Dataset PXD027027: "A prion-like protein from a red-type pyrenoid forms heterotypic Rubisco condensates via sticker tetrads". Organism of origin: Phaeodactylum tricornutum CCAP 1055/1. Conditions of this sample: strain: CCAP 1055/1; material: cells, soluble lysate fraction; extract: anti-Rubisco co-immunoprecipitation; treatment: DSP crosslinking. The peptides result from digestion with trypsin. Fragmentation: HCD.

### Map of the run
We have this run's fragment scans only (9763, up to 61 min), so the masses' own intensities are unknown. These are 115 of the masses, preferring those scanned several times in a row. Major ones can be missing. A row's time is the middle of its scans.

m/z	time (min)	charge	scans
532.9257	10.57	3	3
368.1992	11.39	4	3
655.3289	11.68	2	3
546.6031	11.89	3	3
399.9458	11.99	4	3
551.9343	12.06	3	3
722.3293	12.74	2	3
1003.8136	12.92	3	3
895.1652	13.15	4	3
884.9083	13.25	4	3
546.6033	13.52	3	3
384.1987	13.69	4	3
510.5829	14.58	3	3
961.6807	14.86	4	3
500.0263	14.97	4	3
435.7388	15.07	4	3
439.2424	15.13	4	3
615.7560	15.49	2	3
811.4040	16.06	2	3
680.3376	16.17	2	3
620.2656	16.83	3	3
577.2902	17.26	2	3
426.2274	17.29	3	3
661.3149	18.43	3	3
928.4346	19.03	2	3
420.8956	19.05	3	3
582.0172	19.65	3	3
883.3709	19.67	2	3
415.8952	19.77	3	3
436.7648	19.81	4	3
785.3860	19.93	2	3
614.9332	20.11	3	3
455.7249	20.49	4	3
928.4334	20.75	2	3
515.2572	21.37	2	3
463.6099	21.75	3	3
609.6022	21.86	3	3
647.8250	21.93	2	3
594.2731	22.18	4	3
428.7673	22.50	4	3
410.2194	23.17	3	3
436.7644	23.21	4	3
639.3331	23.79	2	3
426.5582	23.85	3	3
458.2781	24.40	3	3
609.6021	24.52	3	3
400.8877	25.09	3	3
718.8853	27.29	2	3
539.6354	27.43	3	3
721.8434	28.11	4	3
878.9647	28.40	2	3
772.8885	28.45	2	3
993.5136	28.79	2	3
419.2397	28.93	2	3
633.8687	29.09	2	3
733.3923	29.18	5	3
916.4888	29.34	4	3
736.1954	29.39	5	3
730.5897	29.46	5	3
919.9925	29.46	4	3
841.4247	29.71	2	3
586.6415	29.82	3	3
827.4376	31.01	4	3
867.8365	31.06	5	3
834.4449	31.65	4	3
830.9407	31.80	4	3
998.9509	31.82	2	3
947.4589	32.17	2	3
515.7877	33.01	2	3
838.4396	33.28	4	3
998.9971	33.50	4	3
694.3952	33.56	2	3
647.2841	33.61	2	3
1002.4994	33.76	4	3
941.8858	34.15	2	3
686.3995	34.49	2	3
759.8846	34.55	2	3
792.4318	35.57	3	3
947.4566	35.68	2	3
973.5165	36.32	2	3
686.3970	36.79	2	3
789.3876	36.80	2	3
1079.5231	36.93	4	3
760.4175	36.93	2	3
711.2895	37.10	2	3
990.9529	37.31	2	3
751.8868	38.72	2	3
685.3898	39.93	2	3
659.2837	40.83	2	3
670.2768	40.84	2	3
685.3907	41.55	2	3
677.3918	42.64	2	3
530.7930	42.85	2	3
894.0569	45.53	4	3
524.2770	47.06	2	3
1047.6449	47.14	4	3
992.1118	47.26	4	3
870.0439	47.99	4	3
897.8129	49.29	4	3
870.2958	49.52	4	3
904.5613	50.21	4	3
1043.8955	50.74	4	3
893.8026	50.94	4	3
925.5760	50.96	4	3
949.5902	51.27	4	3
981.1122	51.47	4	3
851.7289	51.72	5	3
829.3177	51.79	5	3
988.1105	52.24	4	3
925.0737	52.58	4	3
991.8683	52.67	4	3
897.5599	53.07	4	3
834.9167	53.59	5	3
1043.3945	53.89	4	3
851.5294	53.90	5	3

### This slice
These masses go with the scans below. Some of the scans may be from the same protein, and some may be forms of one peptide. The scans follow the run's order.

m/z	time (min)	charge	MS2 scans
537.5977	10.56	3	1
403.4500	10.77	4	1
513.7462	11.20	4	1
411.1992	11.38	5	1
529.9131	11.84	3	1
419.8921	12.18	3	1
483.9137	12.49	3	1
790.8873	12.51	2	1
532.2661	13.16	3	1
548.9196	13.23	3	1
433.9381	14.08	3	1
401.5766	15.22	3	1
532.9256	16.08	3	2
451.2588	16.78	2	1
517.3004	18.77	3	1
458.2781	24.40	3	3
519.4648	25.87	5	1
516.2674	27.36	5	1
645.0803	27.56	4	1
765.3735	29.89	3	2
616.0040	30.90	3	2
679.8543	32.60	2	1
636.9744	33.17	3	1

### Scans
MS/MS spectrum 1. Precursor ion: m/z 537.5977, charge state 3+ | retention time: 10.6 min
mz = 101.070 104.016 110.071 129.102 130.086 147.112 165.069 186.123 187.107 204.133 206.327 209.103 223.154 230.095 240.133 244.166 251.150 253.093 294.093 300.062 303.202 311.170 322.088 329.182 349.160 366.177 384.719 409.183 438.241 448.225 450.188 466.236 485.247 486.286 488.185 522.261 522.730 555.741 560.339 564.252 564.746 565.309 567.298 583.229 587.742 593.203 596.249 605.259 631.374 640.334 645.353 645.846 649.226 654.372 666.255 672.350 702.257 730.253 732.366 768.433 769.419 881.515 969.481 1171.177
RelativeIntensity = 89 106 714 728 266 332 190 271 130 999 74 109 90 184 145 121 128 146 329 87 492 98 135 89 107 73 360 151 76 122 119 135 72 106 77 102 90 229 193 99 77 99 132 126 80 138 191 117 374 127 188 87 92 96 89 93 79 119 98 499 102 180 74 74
Peptide matches: {"M(+15.99)C(+71.04)GVDHIHAGTVVGK": "90%"}
Source protein: Ribulose bisphosphate carboxylase large chain (rbcL, Q9TK52)
Matched peaks:
110.071  imm. H
129.102  y1-H2O
130.086  y1-NH3
147.112  y1
186.123  y2-H2O
187.107  y2-NH3
204.133  y2
209.103  int HA
223.154  int HI-CO
251.150  int HI
253.093  int DH
294.093  a2
303.202  y3
322.088  b2
329.182  int AGTV
366.177  int DHI
384.719  y8++
409.183  int GVDH
486.286  y5-NH3
560.339  y6
567.298  y11++
593.203  b5
596.249  b11-H2O++
605.259  b11++
631.374  y7
645.353  y13++
730.253  b6
732.366  y14++
768.433  y8
881.515  y9

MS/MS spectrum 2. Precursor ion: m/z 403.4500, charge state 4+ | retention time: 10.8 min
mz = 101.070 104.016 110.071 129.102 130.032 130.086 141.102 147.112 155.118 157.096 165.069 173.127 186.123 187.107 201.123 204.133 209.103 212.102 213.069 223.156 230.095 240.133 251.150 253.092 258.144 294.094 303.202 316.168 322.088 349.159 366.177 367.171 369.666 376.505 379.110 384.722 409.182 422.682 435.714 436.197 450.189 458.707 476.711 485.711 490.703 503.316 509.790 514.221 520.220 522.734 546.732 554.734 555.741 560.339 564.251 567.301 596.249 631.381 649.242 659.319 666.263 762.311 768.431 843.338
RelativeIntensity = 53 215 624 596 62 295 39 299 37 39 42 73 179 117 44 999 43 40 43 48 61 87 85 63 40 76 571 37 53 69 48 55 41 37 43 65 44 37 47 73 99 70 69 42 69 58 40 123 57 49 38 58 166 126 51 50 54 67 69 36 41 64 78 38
The same neutral mass as scan 1, at another charge and at about the same time. The peaks in common include scan 1's y1, y2, y3, y6, y7, y8, y8++ and y11++.
Peptide matches: {"M(+15.99)C(+71.04)GVDHIHAGTVVGK": "90%"}
Source protein: Ribulose bisphosphate carboxylase large chain (rbcL, Q9TK52)
Matched peaks:
110.071  imm. H
129.102  y1-H2O
130.086  y1-NH3
147.112  y1
157.096  int GV
173.127  int TV-CO
186.123  y2-H2O
187.107  y2-NH3
201.123  int TV
204.133  y2
209.103  int HA
223.156  int HI-CO
240.133  int GTV-H2O
251.150  int HI
253.092  int DH
258.144  int GTV
294.094  a2
303.202  y3
322.088  b2
366.177  int DHI
367.171  int HAGT
379.110  b3
384.722  y8++
409.182  int GVDH
490.703  b8++
503.316  y5
509.790  y10++
554.734  b10++
560.339  y6
567.301  y11++
596.249  b11-H2O++
631.381  y7
666.263  b6-CH4SO
768.431  y8
843.338  b7

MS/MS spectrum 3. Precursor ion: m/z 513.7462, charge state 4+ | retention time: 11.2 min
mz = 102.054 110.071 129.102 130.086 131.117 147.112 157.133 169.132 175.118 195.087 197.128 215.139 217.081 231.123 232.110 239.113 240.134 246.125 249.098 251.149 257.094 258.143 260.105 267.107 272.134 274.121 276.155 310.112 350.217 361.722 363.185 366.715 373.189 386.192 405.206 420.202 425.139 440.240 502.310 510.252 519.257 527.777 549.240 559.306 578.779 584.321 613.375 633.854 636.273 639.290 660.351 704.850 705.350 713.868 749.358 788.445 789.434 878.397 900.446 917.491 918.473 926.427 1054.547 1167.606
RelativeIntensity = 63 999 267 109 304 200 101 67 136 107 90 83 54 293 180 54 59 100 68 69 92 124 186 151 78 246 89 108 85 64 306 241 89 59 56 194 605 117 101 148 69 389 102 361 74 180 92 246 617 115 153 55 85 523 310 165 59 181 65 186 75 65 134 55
Peptide matches: {"HGDDLRNTKHEISEMNR": "99%"}
Matched peaks:
102.054  imm. E
110.071  imm. H
175.118  y1
195.087  b2
232.110  b6+++
272.134  y2-NH3
310.112  b3
420.202  y3
425.139  b4
510.252  b9-H2O++
519.257  b9++
549.240  y4
578.779  b10-H2O++
636.273  y5
749.358  y6
878.397  y7

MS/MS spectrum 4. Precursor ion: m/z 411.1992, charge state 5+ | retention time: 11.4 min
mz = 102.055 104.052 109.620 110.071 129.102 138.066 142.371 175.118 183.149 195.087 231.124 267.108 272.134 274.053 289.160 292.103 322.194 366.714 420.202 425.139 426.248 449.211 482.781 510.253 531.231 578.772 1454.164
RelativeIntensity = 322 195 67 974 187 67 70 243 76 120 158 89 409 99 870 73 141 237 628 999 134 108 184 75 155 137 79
The same neutral mass as scan 3, at another charge and at about the same time. Recurring here: scan 3's b2, b4, y1 and y3.
Peptide matches: {"HGDDLRNTKHEISEMNR": "90%"}
Matched peaks:
102.055  imm. E
104.052  imm. M
110.071  imm. H
175.118  y1
195.087  b2
267.108  int HE
272.134  y2-NH3
289.160  y2
292.103  b3-H2O
420.202  y3
425.139  b4
510.253  b9-H2O++
531.231  y4-H2O

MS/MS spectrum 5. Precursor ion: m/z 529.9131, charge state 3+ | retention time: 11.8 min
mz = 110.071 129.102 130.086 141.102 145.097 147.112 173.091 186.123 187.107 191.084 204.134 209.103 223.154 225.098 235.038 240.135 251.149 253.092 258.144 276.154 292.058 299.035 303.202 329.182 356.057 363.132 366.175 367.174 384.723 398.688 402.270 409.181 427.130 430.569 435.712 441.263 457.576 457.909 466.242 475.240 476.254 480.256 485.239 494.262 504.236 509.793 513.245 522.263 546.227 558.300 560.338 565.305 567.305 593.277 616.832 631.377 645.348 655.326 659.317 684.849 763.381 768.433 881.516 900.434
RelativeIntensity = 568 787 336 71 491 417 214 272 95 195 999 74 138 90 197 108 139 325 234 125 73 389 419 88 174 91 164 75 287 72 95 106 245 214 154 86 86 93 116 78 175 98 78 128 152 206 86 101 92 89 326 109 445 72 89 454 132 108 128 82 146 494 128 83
Compared with scan 2, this peptide measures about 23.05 Da lighter. The peaks in common include that scan's y2, y3, y6, y7, y8, y8++, y10++ and y11++. Shifted by that mass: that scan's b2 to 299.035, b3 to 356.057.
Peptide matches: {"M(+15.99)C(+47.98)GVDHIHAGTVVGK": "90%"}
Source protein: Ribulose bisphosphate carboxylase large chain (rbcL, Q9TK52)
Matched peaks:
110.071  imm. H
129.102  y1-H2O
130.086  y1-NH3
147.112  y1
186.123  y2-H2O
187.107  y2-NH3
204.134  y2
209.103  int HA
223.154  int HI-CO
225.098  int DH-CO
235.038  b2-CH4SO
240.135  int GTV-H2O
251.149  int HI
253.092  int DH
258.144  int GTV
292.058  b3-CH4SO
299.035  b2
303.202  y3
329.182  int AGTV
356.057  b3
366.175  int DHI
367.174  int HAGT
384.723  y8++
402.270  y4
409.181  int GVDH
430.569  y13+++
441.263  y9++
509.793  y10++
558.300  y11-H2O++
560.338  y6
567.305  y11++
631.377  y7
645.348  y13++
768.433  y8
881.516  y9

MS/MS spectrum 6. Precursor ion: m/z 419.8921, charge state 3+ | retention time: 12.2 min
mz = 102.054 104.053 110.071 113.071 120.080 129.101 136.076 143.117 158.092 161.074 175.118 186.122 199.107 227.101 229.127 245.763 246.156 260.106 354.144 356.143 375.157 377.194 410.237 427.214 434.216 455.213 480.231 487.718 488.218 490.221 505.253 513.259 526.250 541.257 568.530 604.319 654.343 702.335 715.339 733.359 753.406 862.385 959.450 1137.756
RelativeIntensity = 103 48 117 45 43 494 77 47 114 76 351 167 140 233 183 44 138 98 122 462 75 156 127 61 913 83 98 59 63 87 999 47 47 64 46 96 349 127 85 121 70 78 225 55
Peptide matches: {"LGKPEEVAGMAR": "99%"}
Source protein: 3-oxoacyl-[acyl-carrier-protein] reductase (FABG, B7G1R8)
Matched peaks:
102.054  imm. E
104.053  imm. M
143.117  a2
158.092  y1-NH3
175.118  y1
186.122  int GK
199.107  int PE-CO
227.101  int PE
229.127  y2-NH3
246.156  y2
260.106  int AGM
356.143  int PEE
377.194  y3
434.216  y4
455.213  int PEEV
480.231  y9++
488.218  y5-NH3
505.253  y5
526.250  int PEEVA
604.319  y6
654.343  b6
733.359  y7
753.406  b7
959.450  y9

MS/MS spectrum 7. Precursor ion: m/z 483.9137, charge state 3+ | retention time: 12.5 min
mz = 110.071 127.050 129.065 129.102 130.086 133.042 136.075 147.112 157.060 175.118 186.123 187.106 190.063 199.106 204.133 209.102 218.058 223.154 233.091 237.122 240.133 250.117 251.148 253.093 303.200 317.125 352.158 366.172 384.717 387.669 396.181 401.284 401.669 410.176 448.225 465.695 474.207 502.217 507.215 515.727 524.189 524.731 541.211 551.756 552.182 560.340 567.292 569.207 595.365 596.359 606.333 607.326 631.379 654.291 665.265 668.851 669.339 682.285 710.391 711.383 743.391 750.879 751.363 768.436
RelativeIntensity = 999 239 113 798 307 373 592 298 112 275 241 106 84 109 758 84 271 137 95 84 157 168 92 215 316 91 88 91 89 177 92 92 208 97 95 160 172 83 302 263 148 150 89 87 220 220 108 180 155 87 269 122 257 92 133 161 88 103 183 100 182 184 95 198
Against scan 5, this peptide measures about 138.00 Da lighter. The peaks in common include that scan's y1, y2, y3, y6, y7, y8, y8++ and y11++. Moved by the same mass: scan 5's b3 to 218.058 (b2 here).
Peptide matches: {"C(+57.02)GVDHIHAGTVVGK": "99%"}
Source protein: Ribulose bisphosphate carboxylase large chain (rbcL, Q9TK52)
Matched peaks:
110.071  imm. H
129.065  int AG
129.102  y1-H2O
130.086  y1-NH3
133.042  a1
147.112  y1
186.123  y2-H2O
187.106  y2-NH3
190.063  a2
204.133  y2
209.102  int HA
218.058  b2
223.154  int HI-CO
251.148  int HI
253.093  int DH
303.200  y3
317.125  b3
352.158  int VDH
366.172  int DHI
384.717  y8++
410.176  b7++
474.207  b9++
515.727  b10-H2O++
524.731  b10++
541.211  a5
560.340  y6
567.292  y11++
569.207  b5
631.379  y7
682.285  b6
768.436  y8

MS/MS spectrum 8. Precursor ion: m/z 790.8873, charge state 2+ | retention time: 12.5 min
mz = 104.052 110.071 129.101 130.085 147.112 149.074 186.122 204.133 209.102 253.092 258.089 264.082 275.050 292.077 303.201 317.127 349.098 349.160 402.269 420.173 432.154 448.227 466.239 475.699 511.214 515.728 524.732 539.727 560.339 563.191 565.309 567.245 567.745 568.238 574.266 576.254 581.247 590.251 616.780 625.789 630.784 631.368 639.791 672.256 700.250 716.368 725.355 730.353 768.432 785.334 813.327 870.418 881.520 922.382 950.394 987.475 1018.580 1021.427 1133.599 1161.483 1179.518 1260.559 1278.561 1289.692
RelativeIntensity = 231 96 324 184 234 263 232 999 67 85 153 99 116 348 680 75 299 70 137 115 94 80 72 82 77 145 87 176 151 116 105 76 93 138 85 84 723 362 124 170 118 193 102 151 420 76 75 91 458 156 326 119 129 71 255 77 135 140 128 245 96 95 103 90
Compared with scan 7, the neutral mass is about 131.04 Da heavier. The peaks in common include scan 7's y1, y2, y3, y6, y7 and y8. Shifted by that mass, divided by the ion's charge: scan 7's b2 to 349.098 (b3 here), b5 to 700.250 (b6 here), b6 to 813.327 (b7 here), b7++ to 475.699 (b8++ here), b9++ to 539.727 (b10++ here).
Peptide matches: {"MC(+57.02)GVDHIHAGTVVGK": "99%"}
Source protein: Ribulose bisphosphate carboxylase large chain (rbcL, Q9TK52)
Matched peaks:
104.052  imm. M
110.071  imm. H
129.101  y1-H2O
130.085  y1-NH3
147.112  y1
186.122  y2-H2O
204.133  y2
209.102  int HA
253.092  int DH
264.082  a2
292.077  b2
303.201  y3
317.127  int C(+57.02)GV
349.098  b3
402.269  y4
432.154  int C(+57.02)GVD
475.699  b8++
511.214  b9++
539.727  b10++
560.339  y6
563.191  b5
581.247  b11-H2O++
590.251  b11++
630.784  b12-H2O++
631.368  y7
639.791  b12++
672.256  a6
700.250  b6
716.368  y14-H2O++
725.355  y14++
768.432  y8
785.334  a7
813.327  b7
881.520  y9
950.394  b8
1018.580  y10
1021.427  b9
1133.599  y11
1161.483  b11-H2O
1260.559  b12-H2O
1278.561  b12
1289.692  y13

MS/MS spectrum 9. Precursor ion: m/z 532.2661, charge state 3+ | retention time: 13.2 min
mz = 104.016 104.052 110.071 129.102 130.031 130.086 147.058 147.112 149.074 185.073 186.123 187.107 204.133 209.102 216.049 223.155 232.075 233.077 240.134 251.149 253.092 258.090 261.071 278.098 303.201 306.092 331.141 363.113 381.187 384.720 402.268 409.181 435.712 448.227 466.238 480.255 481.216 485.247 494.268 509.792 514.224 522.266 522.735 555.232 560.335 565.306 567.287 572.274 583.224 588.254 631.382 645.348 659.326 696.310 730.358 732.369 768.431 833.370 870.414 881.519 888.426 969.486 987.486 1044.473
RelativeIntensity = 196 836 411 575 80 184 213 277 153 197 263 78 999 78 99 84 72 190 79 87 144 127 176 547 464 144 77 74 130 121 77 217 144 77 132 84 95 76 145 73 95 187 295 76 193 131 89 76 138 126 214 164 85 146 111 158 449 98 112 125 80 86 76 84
Relative to scan 8, the neutral mass is about 14.02 Da heavier. Recurring here: scan 8's y1, y2, y3, y4, y6, y8 and y9. Moved by the same mass, divided by the ion's charge: scan 8's b2 to 306.092, b3 to 363.113, y14++ to 732.369.
Peptide matches: {"MC(+71.04)GVDHIHAGTVVGK": "90%"}
Source protein: Ribulose bisphosphate carboxylase large chain (rbcL, Q9TK52)
Matched peaks:
104.052  imm. M
110.071  imm. H
129.102  y1-H2O
130.086  y1-NH3
147.112  y1
186.123  y2-H2O
187.107  y2-NH3
204.133  y2
209.102  int HA
223.155  int HI-CO
232.075  int C(+71.04)G
251.149  int HI
253.092  int DH
278.098  a2
303.201  y3
306.092  b2
331.141  int C(+71.04)GV
363.113  b3
384.720  y8++
402.268  y4
409.181  int GVDH
509.792  y10++
560.335  y6
588.254  b11-H2O++
645.348  y13++
732.369  y14++
768.431  y8
881.519  y9

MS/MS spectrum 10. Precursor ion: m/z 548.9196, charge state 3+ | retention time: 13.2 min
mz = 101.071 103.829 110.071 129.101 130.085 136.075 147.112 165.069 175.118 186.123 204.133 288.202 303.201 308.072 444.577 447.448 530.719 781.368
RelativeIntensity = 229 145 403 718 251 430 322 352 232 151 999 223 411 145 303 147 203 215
Peptide matches: unknown

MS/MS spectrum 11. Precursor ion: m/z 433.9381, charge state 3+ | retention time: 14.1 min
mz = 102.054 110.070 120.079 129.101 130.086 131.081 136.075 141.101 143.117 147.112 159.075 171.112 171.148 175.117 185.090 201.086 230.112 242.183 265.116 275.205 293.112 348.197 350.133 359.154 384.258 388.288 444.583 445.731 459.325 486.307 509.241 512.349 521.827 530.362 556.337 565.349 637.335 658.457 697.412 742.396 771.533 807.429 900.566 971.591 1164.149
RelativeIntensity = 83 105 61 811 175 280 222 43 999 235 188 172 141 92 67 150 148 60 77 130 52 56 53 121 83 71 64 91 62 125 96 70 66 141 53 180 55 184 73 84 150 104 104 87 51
Peptide matches: {"AVSAAELKAALKK": "99%"}
Source protein: Glyceraldehyde-3-phosphate dehydrogenase (GapC2a, B7G6K6)
Matched peaks:
102.054  imm. E
129.101  y1-H2O
130.086  y1-NH3
131.081  int SA-CO
143.117  a2
147.112  y1
159.075  int SA
171.112  b2
201.086  int AE
230.112  int SAA
242.183  int LK
275.205  y2
359.154  int SAAE
384.258  int LKAA
388.288  y3
459.325  y4
486.307  y9++
521.827  y10++
530.362  y5
556.337  y11-H2O++
565.349  y11++
658.457  y6
771.533  y7
900.566  y8

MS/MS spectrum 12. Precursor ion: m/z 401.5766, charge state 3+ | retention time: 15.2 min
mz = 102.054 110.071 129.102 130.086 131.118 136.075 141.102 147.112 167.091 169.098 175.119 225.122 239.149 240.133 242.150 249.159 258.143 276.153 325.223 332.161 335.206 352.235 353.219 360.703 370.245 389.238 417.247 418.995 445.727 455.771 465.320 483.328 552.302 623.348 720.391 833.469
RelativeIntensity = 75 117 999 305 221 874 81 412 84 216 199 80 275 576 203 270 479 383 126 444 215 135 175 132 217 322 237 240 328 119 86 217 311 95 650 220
Peptide matches: {"LQKLPAYIEK": "99%"}
Source protein: Oxygen-evolving enhancer protein 3 (OEE3, B7FZ94)
Matched peaks:
102.054  imm. E
129.102  y1-H2O
130.086  y1-NH3
136.075  imm. Y
141.102  int PA-CO
147.112  y1
169.098  int PA
225.122  b2-NH3
242.150  b2
258.143  y2-H2O
276.153  y2
332.161  int PAY
352.235  b3-H2O
353.219  b3-NH3
360.703  y6++
370.245  b3
389.238  y3
417.247  y7++
455.771  b8-NH3++
465.320  b4-H2O
483.328  b4
552.302  y4
623.348  y5
720.391  y6
833.469  y7

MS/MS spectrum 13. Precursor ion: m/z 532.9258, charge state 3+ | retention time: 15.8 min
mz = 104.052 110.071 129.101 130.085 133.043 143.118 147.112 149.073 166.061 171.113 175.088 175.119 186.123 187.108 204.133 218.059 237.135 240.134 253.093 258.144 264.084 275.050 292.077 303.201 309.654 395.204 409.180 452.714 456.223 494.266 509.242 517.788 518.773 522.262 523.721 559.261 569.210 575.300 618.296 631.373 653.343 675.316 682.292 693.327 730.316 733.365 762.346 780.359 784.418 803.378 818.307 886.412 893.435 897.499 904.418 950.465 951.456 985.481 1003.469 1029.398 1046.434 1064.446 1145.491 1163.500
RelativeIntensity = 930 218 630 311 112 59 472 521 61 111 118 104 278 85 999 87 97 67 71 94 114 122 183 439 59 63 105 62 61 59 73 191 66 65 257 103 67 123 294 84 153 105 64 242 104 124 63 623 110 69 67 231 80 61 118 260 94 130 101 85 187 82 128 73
Compared with scan 5, the neutral mass is about 9.04 Da heavier. Shared peaks include scan 5's y1, y2, y3 and y7.
Peptide matches: {"MC(+57.02)GVDHIH(+15.99)AGTVVGK": "85%", "none of these": "15%"}
Source protein: Ribulose bisphosphate carboxylase large chain (rbcL, Q9TK52)
Matched peaks:
104.052  imm. M
110.071  imm. H
129.101  y1-H2O
130.085  y1-NH3
133.043  imm. C(cam)
147.112  y1
186.123  y2-H2O
187.108  y2-NH3
204.133  y2
218.059  int C(+57.02)G
240.134  int GTV-H2O
253.093  int DH
258.144  int GTV
264.084  a2
292.077  b2
303.201  y3
395.204  int IH(+15.99)AG
409.180  int GVDH
517.788  y10++
575.300  y11++
631.373  y7
653.343  y13++
733.365  y14++
784.418  y8

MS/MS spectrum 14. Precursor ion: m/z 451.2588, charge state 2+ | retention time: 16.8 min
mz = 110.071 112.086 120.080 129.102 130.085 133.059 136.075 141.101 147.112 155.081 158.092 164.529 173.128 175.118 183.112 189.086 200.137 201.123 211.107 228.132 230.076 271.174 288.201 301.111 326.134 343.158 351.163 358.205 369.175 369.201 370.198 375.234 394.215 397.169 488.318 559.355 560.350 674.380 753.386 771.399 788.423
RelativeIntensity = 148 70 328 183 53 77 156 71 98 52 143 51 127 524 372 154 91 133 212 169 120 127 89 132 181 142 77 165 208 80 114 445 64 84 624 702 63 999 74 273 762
Peptide matches: {"LNDATLVR": "98%"}
Source protein: Integrase catalytic domain-containing protein (PHATRDRAFT_38712, B7G6M5)
Matched peaks:
112.086  imm. R-NH3
158.092  y1-NH3
175.118  y1
200.137  a2
211.107  b2-NH3
228.132  b2
230.076  int ND
271.174  y5-H2O++
301.111  int NDA
326.134  b3-NH3
343.158  b3
397.169  b4-NH3
488.318  y4
559.355  y5
674.380  y6
771.399  y7-NH3
788.423  y7

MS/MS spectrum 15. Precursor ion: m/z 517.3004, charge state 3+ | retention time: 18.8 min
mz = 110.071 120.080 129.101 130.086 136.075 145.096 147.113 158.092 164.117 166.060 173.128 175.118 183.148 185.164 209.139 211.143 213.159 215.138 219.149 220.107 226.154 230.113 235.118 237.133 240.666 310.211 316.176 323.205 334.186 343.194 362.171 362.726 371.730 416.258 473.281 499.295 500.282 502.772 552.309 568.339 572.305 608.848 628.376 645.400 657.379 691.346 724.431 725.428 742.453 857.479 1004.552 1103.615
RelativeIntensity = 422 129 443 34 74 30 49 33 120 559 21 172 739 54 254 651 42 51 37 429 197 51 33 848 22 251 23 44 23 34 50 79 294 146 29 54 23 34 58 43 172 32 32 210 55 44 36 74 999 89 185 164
Peptide matches: {"VHPIVFDPKTGAIR": "99%"}
Source protein: Carbonic anhydrase (PHATRDRAFT_42406, B7FNU0)
Matched peaks:
110.071  imm. H
120.080  imm. F
158.092  y1-NH3
175.118  y1
183.148  int PI-CO
185.164  int IV-CO
209.139  a2
211.143  int PI
213.159  int IV
226.154  int PK
230.113  int TGA
235.118  int HP
237.133  b2
310.211  int PIV
316.176  b3-H2O
323.205  y6++
334.186  b3
343.194  int TGAI
362.171  int VFD
362.726  y7-H2O++
371.730  y7++
416.258  y4
499.295  y5-H2O
500.282  y5-NH3
502.772  y9++
552.309  y10++
568.339  int PKTGAI
572.305  int PIVFD
608.848  y11++
628.376  y6-NH3
645.400  y6
657.379  y12++
725.428  y7-NH3
742.453  y7
857.479  y8
1004.552  y9
1103.615  y10

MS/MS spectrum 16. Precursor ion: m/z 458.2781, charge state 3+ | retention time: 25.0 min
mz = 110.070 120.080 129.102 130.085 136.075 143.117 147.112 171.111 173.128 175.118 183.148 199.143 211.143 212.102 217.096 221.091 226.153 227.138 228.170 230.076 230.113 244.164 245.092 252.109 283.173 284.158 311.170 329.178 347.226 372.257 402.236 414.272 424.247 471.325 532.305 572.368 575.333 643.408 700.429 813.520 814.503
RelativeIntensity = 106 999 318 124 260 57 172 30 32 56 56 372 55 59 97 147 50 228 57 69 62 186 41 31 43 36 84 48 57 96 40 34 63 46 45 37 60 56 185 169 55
Peptide matches: no confident match

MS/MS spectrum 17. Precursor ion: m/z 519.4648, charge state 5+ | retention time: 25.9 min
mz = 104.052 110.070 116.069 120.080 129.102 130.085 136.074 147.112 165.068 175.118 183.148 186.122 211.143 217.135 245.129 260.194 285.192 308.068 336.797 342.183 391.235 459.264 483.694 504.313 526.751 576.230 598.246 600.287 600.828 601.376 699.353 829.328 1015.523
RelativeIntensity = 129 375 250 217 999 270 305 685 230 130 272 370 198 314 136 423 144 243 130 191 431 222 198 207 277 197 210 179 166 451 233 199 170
Peptide matches: {"M(+15.99)C(+57.02)GVDHIHAGTVVGKLEGDPLMIK": "90%"}
Source protein: Ribulose bisphosphate carboxylase large chain (rbcL, Q9TK52)
Matched peaks:
104.052  imm. M
110.070  imm. H
129.102  y1-H2O
130.085  y1-NH3
147.112  y1
183.148  int PL-CO
186.122  int GK
211.143  int PL
217.135  int LM-CO
245.129  int LM
260.194  y2
308.068  b2
342.183  int PLM
391.235  y3
483.694  b8++
504.313  y4
598.246  b11++
600.828  y11++
601.376  y5
829.328  b7
1015.523  y9

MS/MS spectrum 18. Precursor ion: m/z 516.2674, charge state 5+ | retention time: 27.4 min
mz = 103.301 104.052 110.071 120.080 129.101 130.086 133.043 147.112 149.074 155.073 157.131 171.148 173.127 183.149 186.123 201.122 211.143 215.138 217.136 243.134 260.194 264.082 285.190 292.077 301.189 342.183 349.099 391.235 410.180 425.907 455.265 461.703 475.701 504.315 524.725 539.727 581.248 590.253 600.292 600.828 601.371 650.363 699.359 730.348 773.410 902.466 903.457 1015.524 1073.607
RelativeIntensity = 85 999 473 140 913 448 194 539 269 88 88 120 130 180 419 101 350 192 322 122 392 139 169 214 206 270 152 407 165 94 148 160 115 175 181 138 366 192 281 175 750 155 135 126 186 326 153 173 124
Compared with scan 17, this peptide measures about 15.99 Da lighter. The peaks in common include that scan's y1, y2, y3, y4, y5, y9 and y11++. Shifted by that mass, divided by the ion's charge: scan 17's b2 to 292.077, b8++ to 475.701, b11++ to 590.253.
Peptide matches: {"MC(+57.02)GVDHIHAGTVVGKLEGDPLMIK": "99%"}
Source protein: Ribulose bisphosphate carboxylase large chain (rbcL, Q9TK52)
Matched peaks:
104.052  imm. M
110.071  imm. H
129.101  y1-H2O
130.086  y1-NH3
133.043  imm. C(cam)
147.112  y1
173.127  int TV-CO
183.149  int PL-CO
186.123  int GK
201.122  int TV
211.143  int PL
215.138  int LE-CO
243.134  int LE
260.194  y2
264.082  a2
285.190  int VGK
292.077  b2
301.189  y5++
342.183  int PLM
349.099  b3
391.235  y3
455.265  int PLMI
475.701  b8++
504.315  y4
539.727  b10++
581.248  b11-H2O++
590.253  b11++
600.828  y11++
601.371  y5
650.363  y12++
699.359  y6-NH3
773.410  y7
902.466  y8
1015.524  y9

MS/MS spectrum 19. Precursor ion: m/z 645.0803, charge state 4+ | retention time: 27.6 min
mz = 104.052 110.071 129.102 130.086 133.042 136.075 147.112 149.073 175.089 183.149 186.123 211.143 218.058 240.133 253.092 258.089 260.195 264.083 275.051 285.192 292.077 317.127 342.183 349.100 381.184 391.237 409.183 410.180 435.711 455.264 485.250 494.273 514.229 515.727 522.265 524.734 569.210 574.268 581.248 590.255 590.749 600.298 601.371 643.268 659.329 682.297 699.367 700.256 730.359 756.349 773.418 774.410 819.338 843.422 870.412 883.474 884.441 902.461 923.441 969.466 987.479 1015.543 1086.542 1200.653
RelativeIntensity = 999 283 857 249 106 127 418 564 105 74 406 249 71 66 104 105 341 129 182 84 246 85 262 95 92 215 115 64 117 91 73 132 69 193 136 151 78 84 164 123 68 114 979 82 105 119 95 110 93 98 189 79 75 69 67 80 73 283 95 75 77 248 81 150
Same neutral mass as scan 18, in a different charge state and at about the same time. The peaks in common include scan 18's b11++, y1, y2, y3, y5, y7, y8 and y9.
Peptide matches: {"MC(+57.02)GVDHIHAGTVVGKLEGDPLMIK": "99%"}
Source protein: Ribulose bisphosphate carboxylase large chain (rbcL, Q9TK52)
Matched peaks:
104.052  imm. M
110.071  imm. H
129.102  y1-H2O
130.086  y1-NH3
133.042  imm. C(cam)
147.112  y1
183.149  int PL-CO
186.123  int GK
211.143  int PL
218.058  int C(+57.02)G
253.092  int DH
260.195  y2
264.083  a2
285.192  int VGK
292.077  b2
317.127  int C(+57.02)GV
342.183  int PLM
349.100  b3
391.237  y3
409.183  int GVDH
455.264  int PLMI
581.248  b11-H2O++
590.255  b11++
601.371  y5
699.367  y6-NH3
700.256  b6
773.418  y7
884.441  y8-H2O
902.461  y8
1015.543  y9
1200.653  y11

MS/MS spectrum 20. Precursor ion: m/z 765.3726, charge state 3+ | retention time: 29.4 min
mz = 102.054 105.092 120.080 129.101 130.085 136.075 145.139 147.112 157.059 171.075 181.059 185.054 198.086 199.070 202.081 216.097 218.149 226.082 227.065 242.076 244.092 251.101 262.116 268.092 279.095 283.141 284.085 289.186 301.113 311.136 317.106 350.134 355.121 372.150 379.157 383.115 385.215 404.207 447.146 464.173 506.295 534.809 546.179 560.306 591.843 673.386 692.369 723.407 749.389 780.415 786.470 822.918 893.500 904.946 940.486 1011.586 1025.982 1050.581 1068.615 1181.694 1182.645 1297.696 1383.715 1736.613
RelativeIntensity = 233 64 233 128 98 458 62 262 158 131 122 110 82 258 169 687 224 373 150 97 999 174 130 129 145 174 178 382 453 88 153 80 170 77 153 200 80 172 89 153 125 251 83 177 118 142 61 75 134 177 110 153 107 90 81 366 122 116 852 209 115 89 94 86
Peptide matches: {"NEGADYFNSDIGPQILRN(+0.98)AAK": "95%"}
Source protein: Ribulose bisphosphate carboxylase large chain (rbcL, Q9TK52)
Matched peaks:
102.054  imm. E
120.080  imm. F
129.101  y1-H2O
130.085  y1-NH3
136.075  imm. Y
147.112  y1
202.081  int NS
216.097  a2
218.149  y2
226.082  b2-H2O
227.065  b2-NH3
244.092  b2
251.101  int DY-CO
262.116  int FN
279.095  int DY
283.141  int GPQ
284.085  b3-NH3
289.186  y3
301.113  b3
311.136  int YF
317.106  int NSD
350.134  int ADY
355.121  b4-NH3
372.150  b4
385.215  int LRN(+0.98)
404.207  y4
464.173  int FNSD
506.295  y9++
534.809  y10++
560.306  y5
673.386  y6
692.369  y13++
723.407  int PQILRN(+0.98)
749.389  y14++
786.470  y7
1011.586  y9
1068.615  y10
1181.694  y11

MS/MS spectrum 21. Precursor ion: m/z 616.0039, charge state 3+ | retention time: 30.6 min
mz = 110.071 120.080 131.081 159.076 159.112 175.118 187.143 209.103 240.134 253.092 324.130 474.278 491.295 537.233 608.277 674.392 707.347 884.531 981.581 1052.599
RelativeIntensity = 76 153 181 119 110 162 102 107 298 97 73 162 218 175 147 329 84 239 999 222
Peptide matches: {"ASVANVDHAPPLSIWLR": "90%"}
Source protein: Carbonic anhydrase (PHATRDRAFT_42406, B7FNU0)
Matched peaks:
110.071  imm. H
131.081  a2
159.076  b2
175.118  y1
209.103  int HA
240.134  b3-H2O
253.092  int DH
324.130  int DHA
474.278  y3
491.295  y8++
674.392  y5
884.531  y7
981.581  y8

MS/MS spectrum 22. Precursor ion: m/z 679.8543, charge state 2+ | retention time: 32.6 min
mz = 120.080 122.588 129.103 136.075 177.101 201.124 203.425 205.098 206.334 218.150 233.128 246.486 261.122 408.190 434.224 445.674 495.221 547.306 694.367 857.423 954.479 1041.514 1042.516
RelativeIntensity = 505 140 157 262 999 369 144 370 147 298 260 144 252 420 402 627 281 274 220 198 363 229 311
Peptide matches: {"GFISPYFITDAK": "99%"}
Source protein: Mitochondria-targeted chaperonin (CPN60_1, B7FQ72)
Matched peaks:
120.080  imm. F
129.103  y1-H2O
136.075  imm. Y
177.101  a2
201.124  y2-NH3
205.098  b2
218.150  y2
233.128  int PY-CO
261.122  int PY
408.190  int PYF
434.224  y4
495.221  int SPYF
547.306  y5
694.367  y6
857.423  y7
954.479  y8
1041.514  y9

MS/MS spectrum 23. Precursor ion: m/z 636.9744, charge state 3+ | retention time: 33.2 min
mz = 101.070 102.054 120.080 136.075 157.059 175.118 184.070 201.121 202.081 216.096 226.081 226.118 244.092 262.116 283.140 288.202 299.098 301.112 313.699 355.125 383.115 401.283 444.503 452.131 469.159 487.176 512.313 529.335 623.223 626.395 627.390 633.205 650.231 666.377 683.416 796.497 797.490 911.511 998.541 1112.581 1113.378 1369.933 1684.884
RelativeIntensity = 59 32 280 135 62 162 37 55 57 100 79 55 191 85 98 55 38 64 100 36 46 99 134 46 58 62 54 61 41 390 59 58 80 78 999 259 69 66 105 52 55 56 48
Relative to scan 20, the neutral mass is about 385.19 Da lighter. Shared peaks include that scan's b2 and b3. Moved by the same mass, divided by the ion's charge: that scan's y5 to 175.118 (y1 here), y7 to 401.283 (y3 here), y9 to 626.395 (y5 here), y9++ to 313.699 (y5++ here), y10 to 683.416 (y6 here).
Peptide matches: {"NEGADYFNSDIGPQILR": "99%"}
Source protein: Ribulose bisphosphate carboxylase large chain (rbcL, Q9TK52)
Matched peaks:
101.070  imm. Q
102.054  imm. E
120.080  imm. F
136.075  imm. Y
175.118  y1
184.070  int NS-H2O
202.081  int NS
216.096  a2
226.081  b2-H2O
226.118  int PQ
244.092  b2
262.116  int FN
283.140  int GPQ
288.202  y2
301.112  b3
313.699  y5++
355.125  b4-NH3
401.283  y3
469.159  b5-H2O
487.176  b5
512.313  y4-NH3
529.335  y4
626.395  y5
633.205  b6-NH3
650.231  b6
683.416  y6
796.497  y7

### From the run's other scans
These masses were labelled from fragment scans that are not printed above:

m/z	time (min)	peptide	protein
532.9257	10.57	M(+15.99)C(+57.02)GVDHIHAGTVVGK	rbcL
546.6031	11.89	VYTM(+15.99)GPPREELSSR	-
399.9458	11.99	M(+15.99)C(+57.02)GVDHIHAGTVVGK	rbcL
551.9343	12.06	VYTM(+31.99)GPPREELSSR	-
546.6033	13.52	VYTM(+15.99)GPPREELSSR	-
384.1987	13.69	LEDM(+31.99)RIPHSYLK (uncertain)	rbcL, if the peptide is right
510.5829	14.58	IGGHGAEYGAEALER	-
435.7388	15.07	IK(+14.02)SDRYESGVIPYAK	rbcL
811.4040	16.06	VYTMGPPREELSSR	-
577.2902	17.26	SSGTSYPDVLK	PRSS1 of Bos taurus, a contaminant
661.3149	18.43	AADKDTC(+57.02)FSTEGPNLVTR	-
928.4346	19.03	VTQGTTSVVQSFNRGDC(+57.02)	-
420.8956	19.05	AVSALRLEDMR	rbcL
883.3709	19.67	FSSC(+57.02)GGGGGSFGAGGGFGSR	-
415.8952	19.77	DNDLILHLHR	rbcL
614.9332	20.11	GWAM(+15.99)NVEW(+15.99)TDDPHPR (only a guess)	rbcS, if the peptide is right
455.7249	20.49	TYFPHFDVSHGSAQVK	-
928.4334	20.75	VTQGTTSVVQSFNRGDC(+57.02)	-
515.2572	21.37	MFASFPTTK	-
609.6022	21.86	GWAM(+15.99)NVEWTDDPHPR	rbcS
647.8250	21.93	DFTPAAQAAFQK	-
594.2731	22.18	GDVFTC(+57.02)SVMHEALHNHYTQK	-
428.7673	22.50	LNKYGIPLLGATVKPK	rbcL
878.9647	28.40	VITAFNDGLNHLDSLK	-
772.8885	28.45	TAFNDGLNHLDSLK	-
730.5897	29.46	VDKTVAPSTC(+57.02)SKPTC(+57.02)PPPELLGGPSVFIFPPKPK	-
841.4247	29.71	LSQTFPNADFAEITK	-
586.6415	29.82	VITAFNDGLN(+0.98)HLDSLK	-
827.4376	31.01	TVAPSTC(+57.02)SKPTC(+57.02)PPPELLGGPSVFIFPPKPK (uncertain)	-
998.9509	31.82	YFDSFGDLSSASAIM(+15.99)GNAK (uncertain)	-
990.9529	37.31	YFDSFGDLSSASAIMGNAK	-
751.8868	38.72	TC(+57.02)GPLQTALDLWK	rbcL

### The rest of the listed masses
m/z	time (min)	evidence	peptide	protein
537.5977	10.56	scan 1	M(+15.99)C(+71.04)GVDHIHAGTVVGK	rbcL
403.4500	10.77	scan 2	M(+15.99)C(+71.04)GVDHIHAGTVVGK	rbcL
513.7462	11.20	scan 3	HGDDLRNTKHEISEMNR	-
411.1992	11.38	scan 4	HGDDLRNTKHEISEMNR	-
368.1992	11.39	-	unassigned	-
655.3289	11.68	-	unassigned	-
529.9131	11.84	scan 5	M(+15.99)C(+47.98)GVDHIHAGTVVGK	rbcL
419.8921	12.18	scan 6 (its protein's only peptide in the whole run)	LGKPEEVAGMAR	FABG (rests on one peptide)
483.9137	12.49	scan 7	C(+57.02)GVDHIHAGTVVGK	rbcL
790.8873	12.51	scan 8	MC(+57.02)GVDHIHAGTVVGK	rbcL
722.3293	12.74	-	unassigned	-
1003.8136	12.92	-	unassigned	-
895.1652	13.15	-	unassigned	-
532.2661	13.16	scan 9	MC(+71.04)GVDHIHAGTVVGK	rbcL
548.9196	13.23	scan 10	unassigned	-
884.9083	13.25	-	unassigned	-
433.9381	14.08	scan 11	AVSAAELKAALKK	GapC2a
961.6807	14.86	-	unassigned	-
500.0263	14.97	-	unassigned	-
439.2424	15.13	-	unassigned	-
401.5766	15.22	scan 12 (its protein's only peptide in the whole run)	LQKLPAYIEK	OEE3 (rests on one peptide)
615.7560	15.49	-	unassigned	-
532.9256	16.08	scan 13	MC(+57.02)GVDHIH(+15.99)AGTVVGK	rbcL
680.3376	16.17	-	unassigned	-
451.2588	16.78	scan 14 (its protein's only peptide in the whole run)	LNDATLVR	Integrase catalytic domain-containing protein (B7G6M5) (rests on one peptide)
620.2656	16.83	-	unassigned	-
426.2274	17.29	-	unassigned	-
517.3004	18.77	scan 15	VHPIVFDPKTGAIR	Carbonic anhydrase (B7FNU0)
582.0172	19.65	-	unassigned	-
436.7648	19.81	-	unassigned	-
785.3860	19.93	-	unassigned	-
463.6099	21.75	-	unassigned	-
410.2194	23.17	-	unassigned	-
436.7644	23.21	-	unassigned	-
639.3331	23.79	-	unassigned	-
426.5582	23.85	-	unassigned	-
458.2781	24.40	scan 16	unassigned	-
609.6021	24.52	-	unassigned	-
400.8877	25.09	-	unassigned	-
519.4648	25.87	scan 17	M(+15.99)C(+57.02)GVDHIHAGTVVGKLEGDPLMIK	rbcL
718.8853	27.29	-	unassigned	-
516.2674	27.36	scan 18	MC(+57.02)GVDHIHAGTVVGKLEGDPLMIK	rbcL
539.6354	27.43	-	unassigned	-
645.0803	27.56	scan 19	MC(+57.02)GVDHIHAGTVVGKLEGDPLMIK	rbcL
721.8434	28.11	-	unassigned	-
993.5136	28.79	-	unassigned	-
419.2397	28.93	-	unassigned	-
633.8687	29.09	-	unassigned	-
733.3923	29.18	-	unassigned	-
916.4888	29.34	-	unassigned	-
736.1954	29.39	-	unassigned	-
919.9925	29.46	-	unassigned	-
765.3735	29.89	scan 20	NEGADYFNSDIGPQILRN(+0.98)AAK	rbcL
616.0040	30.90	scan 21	ASVANVDHAPPLSIWLR	Carbonic anhydrase (B7FNU0)
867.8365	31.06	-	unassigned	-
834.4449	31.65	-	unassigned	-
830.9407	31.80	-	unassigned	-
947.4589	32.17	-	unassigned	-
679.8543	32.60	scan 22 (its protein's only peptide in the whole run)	GFISPYFITDAK	Mitochondria-targeted chaperonin (B7FQ72) (rests on one peptide)
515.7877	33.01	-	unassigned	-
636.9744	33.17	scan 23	NEGADYFNSDIGPQILR	rbcL
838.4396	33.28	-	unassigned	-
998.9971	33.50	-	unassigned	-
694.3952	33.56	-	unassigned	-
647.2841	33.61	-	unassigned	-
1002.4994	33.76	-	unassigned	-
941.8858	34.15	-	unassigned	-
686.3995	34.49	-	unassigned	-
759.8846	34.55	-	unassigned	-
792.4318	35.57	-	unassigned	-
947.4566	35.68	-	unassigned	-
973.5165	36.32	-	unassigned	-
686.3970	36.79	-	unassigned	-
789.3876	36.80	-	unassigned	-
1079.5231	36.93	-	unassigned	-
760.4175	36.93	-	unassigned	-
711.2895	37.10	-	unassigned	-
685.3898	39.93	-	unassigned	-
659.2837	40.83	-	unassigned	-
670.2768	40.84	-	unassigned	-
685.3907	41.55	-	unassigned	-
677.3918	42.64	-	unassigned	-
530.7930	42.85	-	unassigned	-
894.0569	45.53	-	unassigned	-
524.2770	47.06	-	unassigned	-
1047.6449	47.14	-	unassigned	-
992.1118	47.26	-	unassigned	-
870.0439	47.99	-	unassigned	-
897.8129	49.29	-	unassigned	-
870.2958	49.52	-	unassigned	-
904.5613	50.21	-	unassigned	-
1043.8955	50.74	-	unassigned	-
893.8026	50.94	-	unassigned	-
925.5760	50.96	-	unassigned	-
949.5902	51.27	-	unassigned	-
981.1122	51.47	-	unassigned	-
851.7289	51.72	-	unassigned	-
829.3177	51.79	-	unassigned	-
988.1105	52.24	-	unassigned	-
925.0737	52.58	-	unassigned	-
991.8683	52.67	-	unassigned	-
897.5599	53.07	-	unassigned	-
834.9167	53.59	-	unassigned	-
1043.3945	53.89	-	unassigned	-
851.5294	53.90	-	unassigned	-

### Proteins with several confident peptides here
- Scans 1, 2, 5, 7, 8, 9, 13, 17, 18, 19, 20 and 23: 5 peptides of Ribulose bisphosphate carboxylase large chain (rbcL, Q9TK52). These scans cover residues 323-346 and 435-455 of its 490 residues.
- Scans 15 and 21: 2 peptides of Carbonic anhydrase (PHATRDRAFT_42406, B7FNU0). These scans cover residues 161-177 and 240-253 of its 282 residues.